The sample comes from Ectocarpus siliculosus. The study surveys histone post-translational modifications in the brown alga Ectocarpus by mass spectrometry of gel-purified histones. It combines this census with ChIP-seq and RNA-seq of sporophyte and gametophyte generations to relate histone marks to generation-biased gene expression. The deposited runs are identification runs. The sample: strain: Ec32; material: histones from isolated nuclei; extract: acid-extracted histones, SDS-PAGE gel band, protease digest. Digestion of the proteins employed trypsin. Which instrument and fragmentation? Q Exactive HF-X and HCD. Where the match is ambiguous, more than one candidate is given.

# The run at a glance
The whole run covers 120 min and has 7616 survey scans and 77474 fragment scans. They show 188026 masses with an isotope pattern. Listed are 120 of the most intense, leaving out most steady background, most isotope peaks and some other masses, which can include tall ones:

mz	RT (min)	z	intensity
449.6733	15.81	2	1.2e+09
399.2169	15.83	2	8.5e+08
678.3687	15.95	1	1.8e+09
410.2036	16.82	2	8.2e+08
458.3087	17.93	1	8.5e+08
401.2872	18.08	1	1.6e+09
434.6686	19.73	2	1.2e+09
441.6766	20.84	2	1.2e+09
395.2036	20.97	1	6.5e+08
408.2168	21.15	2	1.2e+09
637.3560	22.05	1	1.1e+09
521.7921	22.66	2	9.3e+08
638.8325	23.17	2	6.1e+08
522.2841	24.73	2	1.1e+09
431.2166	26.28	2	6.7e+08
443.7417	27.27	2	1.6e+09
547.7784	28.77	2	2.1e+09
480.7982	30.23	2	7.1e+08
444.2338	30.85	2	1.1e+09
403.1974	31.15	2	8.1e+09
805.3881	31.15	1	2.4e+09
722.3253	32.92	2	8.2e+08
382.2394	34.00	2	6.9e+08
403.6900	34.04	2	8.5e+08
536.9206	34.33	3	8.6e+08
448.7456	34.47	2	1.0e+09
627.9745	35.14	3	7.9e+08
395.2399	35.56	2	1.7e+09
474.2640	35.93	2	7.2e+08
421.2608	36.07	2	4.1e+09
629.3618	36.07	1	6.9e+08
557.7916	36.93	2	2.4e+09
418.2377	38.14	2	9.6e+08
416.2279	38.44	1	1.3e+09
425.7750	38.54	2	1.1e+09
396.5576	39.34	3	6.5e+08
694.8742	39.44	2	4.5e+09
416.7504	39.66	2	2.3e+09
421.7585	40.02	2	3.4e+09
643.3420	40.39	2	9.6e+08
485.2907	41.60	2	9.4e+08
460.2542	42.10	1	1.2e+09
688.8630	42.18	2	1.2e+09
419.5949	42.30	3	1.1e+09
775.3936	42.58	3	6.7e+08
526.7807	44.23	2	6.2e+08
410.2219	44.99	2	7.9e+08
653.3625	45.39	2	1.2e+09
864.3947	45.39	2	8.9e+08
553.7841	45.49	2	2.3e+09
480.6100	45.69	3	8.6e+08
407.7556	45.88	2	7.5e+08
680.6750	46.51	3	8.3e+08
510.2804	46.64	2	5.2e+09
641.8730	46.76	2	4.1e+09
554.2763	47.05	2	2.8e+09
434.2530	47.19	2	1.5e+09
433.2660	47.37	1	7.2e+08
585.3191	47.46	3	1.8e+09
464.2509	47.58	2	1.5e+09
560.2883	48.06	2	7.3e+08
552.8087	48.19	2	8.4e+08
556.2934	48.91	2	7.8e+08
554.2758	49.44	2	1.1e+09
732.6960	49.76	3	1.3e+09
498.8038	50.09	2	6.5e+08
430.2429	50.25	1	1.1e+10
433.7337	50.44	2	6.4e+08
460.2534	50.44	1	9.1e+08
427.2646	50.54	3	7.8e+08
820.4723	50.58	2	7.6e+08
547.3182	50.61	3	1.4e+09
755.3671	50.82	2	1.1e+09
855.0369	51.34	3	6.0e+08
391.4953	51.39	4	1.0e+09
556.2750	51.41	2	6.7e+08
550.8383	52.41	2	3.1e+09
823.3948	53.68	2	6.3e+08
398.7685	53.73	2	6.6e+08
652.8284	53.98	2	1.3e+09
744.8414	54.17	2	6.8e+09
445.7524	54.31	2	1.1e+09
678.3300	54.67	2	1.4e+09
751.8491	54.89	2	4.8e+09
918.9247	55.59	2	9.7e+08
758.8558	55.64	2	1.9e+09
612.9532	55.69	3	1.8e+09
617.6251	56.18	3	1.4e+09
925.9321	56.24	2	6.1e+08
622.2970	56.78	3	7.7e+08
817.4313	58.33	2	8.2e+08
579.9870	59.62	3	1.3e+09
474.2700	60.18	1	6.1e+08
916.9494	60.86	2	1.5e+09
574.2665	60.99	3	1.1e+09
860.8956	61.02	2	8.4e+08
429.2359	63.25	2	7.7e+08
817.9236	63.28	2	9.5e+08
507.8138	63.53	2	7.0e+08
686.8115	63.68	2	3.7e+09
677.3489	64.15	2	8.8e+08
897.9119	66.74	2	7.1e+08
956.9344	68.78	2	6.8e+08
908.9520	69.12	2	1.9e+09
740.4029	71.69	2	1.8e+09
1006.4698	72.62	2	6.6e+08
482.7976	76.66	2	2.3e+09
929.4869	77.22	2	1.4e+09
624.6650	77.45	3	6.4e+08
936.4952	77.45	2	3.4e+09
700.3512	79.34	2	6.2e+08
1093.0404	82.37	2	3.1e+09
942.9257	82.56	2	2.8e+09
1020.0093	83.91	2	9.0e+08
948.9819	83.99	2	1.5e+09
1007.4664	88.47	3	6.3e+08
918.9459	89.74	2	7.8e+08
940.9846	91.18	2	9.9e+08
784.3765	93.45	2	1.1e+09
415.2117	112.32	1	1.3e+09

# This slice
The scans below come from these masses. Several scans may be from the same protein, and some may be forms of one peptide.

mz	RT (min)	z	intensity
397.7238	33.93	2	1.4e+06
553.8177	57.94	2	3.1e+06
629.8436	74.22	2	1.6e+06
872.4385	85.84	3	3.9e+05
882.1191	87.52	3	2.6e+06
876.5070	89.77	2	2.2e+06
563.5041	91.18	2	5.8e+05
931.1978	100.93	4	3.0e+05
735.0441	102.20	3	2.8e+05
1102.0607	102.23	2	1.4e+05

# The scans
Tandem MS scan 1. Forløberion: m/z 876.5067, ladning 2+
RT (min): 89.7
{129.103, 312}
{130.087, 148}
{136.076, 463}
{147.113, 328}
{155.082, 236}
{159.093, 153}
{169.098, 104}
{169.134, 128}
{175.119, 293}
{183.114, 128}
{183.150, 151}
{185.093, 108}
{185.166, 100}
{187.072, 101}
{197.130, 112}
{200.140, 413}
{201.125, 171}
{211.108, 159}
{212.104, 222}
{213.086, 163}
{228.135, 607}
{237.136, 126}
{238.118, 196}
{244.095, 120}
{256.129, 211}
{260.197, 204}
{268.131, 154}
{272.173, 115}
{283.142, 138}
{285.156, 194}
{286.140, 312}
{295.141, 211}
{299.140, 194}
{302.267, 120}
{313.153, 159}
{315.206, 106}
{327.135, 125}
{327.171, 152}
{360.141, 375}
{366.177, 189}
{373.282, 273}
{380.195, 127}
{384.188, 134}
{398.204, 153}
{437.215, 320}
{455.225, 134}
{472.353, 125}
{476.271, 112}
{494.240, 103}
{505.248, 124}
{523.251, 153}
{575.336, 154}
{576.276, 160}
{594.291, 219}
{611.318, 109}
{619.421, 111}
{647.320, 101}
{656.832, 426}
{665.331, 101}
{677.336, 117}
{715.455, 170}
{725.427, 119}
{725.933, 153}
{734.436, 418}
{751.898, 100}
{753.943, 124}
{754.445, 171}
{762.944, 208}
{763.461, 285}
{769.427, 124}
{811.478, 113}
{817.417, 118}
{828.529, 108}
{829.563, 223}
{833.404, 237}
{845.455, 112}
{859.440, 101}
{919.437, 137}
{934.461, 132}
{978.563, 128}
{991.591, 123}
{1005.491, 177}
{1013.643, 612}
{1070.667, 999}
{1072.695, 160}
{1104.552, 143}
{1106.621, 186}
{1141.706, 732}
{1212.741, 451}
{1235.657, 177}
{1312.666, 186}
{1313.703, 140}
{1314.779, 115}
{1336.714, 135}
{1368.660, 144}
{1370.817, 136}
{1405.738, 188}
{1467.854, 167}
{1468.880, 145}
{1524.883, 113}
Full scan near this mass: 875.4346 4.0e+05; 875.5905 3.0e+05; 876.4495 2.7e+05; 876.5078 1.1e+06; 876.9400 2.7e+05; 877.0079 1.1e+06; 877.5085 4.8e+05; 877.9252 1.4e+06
First choice: NLGPGTAAGPSPLFVLLK
P(correct): 99%
Protein: Uncharacterized protein (Esi_0184_0005, D7FP07)
Labelled peaks:
129.10  y1-H2O
130.09  y1-NH3
147.11  y1
200.14  a2
211.11  b2-NH3
212.10  internal GPG
228.14  b2
238.12  internal PGT-H2O
256.13  internal PGT
260.20  y2
268.13  b3-NH3
285.16  b3
313.15  internal GPGT
373.28  y3
398.20  internal PGTAA
455.23  internal PGTAAG
472.35  y4
523.25  b6-NH3
594.29  b7-NH3
611.32  b7
619.42  y5
665.33  b8-NH3
725.43  y15-H2O++
725.93  y15-H2O++ 13C
734.44  y15++
753.94  y16-H2O++
754.45  y16-H2O++ 13C
762.94  y16++
829.56  y7
1013.64  y9
1070.67  y10
1141.71  y11
1212.74  y12
1370.82  y14
1467.85  y15
1524.88  y16

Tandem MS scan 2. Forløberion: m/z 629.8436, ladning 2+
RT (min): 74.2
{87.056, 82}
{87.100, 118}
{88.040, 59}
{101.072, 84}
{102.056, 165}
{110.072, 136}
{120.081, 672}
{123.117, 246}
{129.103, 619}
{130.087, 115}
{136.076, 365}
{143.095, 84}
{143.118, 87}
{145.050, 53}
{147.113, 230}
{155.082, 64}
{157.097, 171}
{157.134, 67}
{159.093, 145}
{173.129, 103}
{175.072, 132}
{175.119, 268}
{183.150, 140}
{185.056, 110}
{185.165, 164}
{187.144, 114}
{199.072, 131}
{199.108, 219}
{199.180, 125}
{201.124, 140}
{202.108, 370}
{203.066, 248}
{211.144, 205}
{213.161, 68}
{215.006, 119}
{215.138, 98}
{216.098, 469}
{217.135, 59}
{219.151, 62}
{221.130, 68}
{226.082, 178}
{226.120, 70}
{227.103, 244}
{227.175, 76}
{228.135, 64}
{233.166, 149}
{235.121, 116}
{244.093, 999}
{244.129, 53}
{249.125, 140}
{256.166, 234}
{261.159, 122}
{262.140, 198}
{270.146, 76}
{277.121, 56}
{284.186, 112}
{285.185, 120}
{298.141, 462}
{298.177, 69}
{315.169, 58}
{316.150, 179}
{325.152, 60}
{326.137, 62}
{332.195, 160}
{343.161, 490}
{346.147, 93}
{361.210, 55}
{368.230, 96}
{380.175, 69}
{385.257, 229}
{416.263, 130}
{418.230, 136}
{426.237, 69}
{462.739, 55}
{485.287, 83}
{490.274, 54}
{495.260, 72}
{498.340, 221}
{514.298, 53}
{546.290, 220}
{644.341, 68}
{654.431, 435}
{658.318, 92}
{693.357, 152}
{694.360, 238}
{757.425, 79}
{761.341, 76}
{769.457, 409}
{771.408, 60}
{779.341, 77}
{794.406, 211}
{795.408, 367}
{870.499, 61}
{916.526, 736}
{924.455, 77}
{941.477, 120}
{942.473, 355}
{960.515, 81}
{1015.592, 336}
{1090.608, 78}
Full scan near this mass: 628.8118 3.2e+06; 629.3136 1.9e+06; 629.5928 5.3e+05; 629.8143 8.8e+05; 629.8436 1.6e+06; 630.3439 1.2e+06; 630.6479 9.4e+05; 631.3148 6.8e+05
First choice: NEVFDGVLPLR
P(correct): 99%
Protein: Uncharacterized protein (Esi_0184_0005, D7FP07)
Labelled peaks:
87.06  a1
88.04  imm. D
102.06  imm. E
120.08  imm. F
175.12  y1
216.10  a2
226.08  b2-H2O
244.09  b2
315.17  a3
325.15  b3-H2O
326.14  b3-NH3
343.16  b3
368.23  y3-NH3
385.26  y3
498.34  y4
654.43  y6
761.34  b7
769.46  y7
916.53  y8
1015.59  y9
Likely also present: DSLFTFGAGVDK (2+, m/z 628.81): y1 147.11, b2 203.07, y2 262.14, b3 316.15, y3 361.21, y4 418.23, y6 546.29, y7 693.36, y8 794.41, y9 941.48

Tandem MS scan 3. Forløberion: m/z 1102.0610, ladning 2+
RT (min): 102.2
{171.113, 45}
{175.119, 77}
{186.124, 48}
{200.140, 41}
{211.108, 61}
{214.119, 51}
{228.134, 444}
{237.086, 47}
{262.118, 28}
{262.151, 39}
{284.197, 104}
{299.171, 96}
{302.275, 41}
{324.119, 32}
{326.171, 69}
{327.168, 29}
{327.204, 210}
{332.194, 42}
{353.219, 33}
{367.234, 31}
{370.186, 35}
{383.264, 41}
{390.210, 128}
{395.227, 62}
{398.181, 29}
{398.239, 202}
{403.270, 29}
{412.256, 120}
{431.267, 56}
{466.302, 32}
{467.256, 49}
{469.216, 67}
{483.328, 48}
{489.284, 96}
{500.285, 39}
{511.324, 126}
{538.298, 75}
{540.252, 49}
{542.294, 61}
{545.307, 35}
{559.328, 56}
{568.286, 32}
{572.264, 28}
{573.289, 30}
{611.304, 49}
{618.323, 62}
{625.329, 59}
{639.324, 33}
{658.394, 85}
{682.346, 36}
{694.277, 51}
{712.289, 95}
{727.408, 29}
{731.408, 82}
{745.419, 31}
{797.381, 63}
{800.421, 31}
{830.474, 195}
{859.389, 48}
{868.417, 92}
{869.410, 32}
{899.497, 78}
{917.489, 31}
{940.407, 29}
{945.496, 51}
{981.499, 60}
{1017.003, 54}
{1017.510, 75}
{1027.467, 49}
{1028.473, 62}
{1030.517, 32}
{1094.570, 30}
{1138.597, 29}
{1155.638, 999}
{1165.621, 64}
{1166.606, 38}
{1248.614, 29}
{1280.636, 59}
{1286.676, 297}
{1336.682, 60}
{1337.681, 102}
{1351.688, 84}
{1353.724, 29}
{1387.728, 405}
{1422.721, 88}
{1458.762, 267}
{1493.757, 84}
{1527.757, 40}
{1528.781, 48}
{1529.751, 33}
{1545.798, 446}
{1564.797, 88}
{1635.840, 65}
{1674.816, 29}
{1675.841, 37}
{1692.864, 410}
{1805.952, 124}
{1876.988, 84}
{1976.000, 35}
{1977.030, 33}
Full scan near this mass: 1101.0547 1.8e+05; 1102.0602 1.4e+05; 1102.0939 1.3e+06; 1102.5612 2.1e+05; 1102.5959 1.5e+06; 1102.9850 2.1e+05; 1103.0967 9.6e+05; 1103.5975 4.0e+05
First choice: GLPGGWAAAAADALLAGDSSYLR
P(correct): 85%
Protein: SAP domain-containing protein (Esi_0189_0056, D7FPG6)
Labelled peaks:
171.11  b2
175.12  y1
538.30  y4
568.29  b6
625.33  y5
639.32  b7
797.38  y7
868.42  y8
981.50  y9
1017.00  y21++
1017.51  y21++ 13C
1165.62  y11
1280.64  y12
1351.69  y13
1422.72  y14
1493.76  y15
1564.80  y16
1635.84  y17
Likely also present: VQVALFSATMPLDVLEVTNR (2+, m/z 1102.09): b2 228.13, b3 327.20, y3 390.21, b4 398.24, b5 511.32, y5 618.32, b6 658.39, y6 731.41, b7 745.42, y7 830.47, y8 945.50, y10 1155.64, y11 1286.68, y12 1387.73, y13 1458.76, y14 1545.80, y15 1692.86, y16 1805.95, y17 1876.99

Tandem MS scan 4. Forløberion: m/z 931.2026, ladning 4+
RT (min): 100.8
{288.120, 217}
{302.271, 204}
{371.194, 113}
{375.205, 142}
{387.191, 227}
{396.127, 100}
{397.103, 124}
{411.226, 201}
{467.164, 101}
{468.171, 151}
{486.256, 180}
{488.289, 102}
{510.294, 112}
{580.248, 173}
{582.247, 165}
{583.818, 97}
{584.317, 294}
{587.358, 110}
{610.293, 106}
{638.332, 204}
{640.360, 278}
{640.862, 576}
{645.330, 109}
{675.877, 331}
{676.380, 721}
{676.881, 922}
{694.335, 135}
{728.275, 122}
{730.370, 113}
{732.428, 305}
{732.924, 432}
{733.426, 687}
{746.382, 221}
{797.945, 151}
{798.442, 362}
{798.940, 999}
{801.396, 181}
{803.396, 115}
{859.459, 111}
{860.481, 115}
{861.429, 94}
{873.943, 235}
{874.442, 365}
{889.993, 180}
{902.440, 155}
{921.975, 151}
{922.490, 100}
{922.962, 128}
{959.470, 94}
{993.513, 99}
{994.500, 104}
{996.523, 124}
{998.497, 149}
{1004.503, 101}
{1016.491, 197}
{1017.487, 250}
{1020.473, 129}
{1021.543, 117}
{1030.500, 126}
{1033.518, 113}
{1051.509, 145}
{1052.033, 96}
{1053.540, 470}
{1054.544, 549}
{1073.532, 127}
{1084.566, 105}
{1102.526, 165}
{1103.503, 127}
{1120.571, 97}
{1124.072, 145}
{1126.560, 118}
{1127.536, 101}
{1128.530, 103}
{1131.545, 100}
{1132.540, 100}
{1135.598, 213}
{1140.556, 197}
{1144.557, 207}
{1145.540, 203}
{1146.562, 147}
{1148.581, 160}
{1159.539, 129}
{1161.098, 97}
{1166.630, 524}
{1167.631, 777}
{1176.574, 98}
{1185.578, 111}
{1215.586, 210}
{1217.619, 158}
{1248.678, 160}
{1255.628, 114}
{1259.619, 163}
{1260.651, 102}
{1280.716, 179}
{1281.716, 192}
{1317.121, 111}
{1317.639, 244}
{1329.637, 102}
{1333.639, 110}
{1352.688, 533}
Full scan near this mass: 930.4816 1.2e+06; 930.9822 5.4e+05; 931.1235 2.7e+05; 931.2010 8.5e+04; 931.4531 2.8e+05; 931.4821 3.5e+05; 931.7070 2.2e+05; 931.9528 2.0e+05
First choice: VDATHISSYSLLDNLNRSDNDNADKGAGAAVGSSER via the M+2 peak
P(correct): 40%
Competing matches: AVIHDSAPVPPSVDMIRSTYHTTRDNPESDFHK via the M+2 peak (confidence 10%)
Protein: Condensin complex subunit 2 (Esi_0114_0045, D8LD70), if the peptide is right
Labelled peaks (best match):
387.19  b4
1051.51  b19++
1102.53  y22++
1145.54  y33+++
1159.54  y23++

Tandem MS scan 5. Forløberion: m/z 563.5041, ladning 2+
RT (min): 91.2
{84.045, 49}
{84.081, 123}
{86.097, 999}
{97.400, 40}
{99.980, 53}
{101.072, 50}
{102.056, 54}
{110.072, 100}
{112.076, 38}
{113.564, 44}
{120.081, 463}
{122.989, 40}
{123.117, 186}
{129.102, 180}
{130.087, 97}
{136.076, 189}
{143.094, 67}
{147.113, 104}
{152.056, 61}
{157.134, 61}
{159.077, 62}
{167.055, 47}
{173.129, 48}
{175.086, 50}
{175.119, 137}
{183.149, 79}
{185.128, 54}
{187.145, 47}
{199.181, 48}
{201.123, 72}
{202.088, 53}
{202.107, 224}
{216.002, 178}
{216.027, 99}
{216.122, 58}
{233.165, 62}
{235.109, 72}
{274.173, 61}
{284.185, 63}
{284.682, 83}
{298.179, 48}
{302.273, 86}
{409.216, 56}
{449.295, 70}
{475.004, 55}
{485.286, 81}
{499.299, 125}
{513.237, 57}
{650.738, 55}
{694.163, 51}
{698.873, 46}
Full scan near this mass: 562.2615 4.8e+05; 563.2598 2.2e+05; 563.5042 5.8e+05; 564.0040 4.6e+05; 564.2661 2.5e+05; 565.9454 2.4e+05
First choice: no reliable match

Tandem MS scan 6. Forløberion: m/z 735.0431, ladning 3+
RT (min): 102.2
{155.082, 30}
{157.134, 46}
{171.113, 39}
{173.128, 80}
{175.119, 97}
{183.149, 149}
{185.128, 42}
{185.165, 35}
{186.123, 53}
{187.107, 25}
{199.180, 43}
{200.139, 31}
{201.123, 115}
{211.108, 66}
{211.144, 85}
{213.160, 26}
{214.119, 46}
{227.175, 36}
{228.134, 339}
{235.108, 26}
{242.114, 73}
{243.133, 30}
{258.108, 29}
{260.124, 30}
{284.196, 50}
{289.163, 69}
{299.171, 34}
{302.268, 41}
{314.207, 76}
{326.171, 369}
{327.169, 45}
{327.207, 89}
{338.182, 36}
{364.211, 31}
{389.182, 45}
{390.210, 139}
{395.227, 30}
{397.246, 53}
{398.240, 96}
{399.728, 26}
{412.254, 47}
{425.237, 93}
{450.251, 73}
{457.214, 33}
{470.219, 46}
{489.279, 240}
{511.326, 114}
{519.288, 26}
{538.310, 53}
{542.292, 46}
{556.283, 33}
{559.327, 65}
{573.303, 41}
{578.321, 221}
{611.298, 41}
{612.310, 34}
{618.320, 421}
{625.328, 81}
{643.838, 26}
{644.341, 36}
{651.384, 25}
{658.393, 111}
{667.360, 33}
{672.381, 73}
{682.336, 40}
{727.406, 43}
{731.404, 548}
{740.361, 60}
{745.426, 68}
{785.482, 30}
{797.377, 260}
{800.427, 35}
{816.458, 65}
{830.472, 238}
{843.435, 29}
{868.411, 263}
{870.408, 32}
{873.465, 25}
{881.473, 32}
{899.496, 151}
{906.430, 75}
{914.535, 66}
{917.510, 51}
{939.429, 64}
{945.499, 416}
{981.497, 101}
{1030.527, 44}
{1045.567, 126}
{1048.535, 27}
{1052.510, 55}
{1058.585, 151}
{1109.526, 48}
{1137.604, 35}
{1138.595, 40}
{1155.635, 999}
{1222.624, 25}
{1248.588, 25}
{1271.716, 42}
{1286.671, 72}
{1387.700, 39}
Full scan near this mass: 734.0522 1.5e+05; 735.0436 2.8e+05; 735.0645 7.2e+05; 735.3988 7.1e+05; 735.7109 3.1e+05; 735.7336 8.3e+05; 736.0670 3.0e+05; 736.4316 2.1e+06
The same neutral mass as scan 3, at another charge and at about the same time. Recurring here: that scan's b2, y1, y5, y7, y8 and y9.
First choice: GLPGGWAAAAADALLAGDSSYLR
P(correct): 90%
Protein: SAP domain-containing protein (Esi_0189_0056, D7FPG6)
Labelled peaks:
171.11  b2
175.12  y1
625.33  y5
740.36  y6
797.38  y7
868.41  y8
981.50  y9
1109.53  b13
1222.62  b14
Likely also present: VQVALFSATMPLDVLEVTNR (3+, m/z 735.07): b2 228.13, y2 289.16, y3 390.21, b4 398.24, y4 489.28, b5 511.33, y5 618.32, b6 658.39, y6 731.40, b7 745.43, b8 816.46, y7 830.47, b9 917.51, y8 945.50, y9 1058.59, y10 1155.64, y11 1286.67

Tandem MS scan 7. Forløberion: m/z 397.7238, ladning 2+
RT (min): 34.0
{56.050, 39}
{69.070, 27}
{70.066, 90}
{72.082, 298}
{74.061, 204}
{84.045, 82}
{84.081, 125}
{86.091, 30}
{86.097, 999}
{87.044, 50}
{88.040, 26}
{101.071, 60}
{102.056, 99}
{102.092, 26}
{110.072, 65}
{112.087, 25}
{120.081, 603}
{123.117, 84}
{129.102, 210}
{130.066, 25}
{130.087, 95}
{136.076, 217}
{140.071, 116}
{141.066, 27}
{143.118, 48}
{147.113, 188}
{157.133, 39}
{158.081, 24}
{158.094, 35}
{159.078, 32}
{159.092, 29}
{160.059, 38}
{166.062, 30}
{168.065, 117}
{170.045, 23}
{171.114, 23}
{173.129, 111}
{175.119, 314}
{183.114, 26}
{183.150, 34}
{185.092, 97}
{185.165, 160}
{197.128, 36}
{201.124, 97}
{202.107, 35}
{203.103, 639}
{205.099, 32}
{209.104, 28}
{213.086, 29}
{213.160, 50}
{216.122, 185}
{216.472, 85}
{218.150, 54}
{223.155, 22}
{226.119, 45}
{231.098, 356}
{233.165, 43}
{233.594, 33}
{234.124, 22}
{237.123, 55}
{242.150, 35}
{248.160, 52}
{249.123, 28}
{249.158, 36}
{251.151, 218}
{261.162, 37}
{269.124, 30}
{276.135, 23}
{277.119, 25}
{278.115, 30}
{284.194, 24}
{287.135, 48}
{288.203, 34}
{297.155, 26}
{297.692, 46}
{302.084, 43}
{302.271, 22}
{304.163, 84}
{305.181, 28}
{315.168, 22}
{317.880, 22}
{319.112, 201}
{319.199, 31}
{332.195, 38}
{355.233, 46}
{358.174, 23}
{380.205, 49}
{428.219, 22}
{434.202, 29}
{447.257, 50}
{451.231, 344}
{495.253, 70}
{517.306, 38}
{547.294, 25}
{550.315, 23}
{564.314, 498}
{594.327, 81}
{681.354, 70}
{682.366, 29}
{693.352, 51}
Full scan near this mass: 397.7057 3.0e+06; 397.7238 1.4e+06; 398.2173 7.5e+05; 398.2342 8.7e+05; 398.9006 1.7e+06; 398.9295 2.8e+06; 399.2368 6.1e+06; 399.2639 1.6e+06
First choice: ISVNYAK
P(correct): 95%
Protein: Condensin complex subunit 2 (Esi_0114_0045, D8LD70)
Labelled peaks:
72.08  imm. V
84.08  imm. K-NH3
86.10  imm. L/I
129.10  y1-H2O
130.09  y1-NH3
136.08  imm. Y
147.11  y1
173.13  a2
183.11  b2-H2O
201.12  b2
218.15  y2
495.25  y4
594.33  y5
681.35  y6

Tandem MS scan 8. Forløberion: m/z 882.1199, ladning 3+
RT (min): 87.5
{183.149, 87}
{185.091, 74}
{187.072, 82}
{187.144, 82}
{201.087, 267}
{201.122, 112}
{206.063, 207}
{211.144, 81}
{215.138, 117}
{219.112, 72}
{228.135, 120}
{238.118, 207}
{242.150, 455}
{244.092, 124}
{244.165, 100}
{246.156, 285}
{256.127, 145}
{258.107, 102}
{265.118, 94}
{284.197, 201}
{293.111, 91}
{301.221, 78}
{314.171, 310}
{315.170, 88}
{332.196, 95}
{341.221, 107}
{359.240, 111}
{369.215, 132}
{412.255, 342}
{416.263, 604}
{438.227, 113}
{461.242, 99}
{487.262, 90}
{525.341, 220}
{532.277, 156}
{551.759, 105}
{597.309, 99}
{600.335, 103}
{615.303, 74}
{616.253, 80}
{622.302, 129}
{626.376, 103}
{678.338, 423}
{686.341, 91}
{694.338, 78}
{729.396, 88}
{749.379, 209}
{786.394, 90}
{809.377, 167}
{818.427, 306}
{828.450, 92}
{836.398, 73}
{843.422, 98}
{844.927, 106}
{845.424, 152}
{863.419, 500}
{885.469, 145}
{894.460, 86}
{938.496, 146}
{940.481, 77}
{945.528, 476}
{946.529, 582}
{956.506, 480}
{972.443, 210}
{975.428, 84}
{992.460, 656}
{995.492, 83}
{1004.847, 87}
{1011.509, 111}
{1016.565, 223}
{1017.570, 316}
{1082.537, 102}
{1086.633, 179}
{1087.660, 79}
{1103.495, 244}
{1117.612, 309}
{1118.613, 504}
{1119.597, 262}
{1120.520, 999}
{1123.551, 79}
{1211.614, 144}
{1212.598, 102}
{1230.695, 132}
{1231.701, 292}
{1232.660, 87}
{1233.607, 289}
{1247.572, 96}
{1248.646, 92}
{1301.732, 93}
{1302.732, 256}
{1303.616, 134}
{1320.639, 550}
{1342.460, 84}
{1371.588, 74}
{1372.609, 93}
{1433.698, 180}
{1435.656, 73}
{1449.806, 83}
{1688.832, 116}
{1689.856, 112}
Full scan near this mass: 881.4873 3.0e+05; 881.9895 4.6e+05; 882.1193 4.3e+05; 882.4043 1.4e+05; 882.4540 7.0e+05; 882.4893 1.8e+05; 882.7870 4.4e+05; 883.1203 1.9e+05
First choice: not identified
Several fragments fit a peptide of similar m/z: AELFALTAPLITTSEGK (2+, m/z 881.49): b2 201.09, b3 314.17, b4 461.24, b5 532.28, y6 622.30, y9 945.53, y10 1016.57, y11 1117.61, y12 1230.70, y13 1301.73

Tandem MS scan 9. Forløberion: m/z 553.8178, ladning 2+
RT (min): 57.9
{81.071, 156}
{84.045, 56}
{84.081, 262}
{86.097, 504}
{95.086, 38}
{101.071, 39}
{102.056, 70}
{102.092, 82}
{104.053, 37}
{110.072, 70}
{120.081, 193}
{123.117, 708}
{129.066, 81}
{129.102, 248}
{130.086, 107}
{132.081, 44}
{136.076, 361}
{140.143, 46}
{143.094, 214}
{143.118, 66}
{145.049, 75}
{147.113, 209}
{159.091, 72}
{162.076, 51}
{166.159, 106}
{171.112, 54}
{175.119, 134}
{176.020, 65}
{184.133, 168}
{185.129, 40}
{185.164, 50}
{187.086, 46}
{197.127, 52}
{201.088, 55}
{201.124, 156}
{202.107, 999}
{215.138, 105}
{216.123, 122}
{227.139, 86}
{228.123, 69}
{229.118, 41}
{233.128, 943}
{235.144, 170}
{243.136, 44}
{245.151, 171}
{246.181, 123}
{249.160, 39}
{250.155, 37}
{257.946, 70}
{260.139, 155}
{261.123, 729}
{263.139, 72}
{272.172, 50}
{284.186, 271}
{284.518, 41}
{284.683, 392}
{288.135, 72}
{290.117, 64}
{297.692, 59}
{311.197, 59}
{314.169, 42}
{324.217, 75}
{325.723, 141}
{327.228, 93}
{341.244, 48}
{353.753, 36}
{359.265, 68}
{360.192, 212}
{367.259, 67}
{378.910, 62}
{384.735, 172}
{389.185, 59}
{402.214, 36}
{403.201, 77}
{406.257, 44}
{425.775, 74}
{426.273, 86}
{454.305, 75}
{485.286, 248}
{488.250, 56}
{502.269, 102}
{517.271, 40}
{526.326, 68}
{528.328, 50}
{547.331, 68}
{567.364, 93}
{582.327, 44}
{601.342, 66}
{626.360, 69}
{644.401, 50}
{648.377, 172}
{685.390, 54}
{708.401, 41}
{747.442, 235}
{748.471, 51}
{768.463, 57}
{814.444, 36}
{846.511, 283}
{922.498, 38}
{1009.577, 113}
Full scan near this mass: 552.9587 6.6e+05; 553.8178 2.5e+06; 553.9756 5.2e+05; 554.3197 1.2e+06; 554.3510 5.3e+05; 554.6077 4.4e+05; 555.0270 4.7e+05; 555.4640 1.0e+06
First choice: no confident match

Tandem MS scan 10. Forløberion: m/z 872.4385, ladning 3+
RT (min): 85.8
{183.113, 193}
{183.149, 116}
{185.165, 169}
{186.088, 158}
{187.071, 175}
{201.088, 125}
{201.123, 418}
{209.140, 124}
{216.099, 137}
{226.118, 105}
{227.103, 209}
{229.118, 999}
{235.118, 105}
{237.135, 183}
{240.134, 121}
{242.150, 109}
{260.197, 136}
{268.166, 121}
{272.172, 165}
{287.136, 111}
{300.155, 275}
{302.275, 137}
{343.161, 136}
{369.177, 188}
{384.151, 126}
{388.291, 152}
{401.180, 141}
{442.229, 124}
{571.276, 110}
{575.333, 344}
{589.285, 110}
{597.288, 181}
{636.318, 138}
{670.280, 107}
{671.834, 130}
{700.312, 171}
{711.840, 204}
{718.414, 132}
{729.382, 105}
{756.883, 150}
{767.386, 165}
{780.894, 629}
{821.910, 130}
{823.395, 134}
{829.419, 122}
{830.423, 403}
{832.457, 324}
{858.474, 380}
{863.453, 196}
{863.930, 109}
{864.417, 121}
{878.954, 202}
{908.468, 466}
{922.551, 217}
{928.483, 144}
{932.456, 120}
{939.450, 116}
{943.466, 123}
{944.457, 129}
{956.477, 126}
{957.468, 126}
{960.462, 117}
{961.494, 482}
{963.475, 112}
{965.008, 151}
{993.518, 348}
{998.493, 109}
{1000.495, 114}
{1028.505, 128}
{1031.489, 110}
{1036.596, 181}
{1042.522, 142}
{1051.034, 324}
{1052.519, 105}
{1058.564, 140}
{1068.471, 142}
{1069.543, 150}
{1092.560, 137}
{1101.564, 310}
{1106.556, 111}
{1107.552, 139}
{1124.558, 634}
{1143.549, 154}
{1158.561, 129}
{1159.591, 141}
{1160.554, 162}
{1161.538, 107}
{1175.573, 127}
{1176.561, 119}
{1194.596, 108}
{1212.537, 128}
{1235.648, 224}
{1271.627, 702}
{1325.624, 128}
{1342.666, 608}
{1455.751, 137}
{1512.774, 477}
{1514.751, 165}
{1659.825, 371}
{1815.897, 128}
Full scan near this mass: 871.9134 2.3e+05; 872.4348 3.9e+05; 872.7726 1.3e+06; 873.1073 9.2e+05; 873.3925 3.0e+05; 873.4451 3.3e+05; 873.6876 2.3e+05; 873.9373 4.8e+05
First choice: not identified

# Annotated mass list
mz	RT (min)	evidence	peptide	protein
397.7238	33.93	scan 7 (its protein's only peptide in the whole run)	ISVNYAK	Condensin complex subunit 2 (D8LD70) (rests on one peptide)
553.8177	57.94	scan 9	no label	-
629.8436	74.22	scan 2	NEVFDGVLPLR	Uncharacterized protein (D7FP07)
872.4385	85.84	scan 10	no label	-
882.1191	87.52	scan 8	no label	-
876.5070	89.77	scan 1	NLGPGTAAGPSPLFVLLK	Uncharacterized protein (D7FP07)
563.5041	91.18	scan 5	no label	-
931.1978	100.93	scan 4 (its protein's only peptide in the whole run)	VDATHISSYSLLDNLNRSDNDNADKGAGAAVGSSER via the M+2 peak (only a guess)	Condensin complex subunit 2 (D8LD70), if the peptide is right (rests on one peptide)
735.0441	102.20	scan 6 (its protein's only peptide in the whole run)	GLPGGWAAAAADALLAGDSSYLR	SAP domain-containing protein (D7FPG6) (rests on one peptide)
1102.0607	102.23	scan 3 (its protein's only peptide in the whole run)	GLPGGWAAAAADALLAGDSSYLR	SAP domain-containing protein (D7FPG6) (rests on one peptide)

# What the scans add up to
- Scans 1 and 2: 2 peptides of Uncharacterized protein (Esi_0184_0005, D7FP07). These scans cover residues 11-21 and 32-49 of its 390 residues.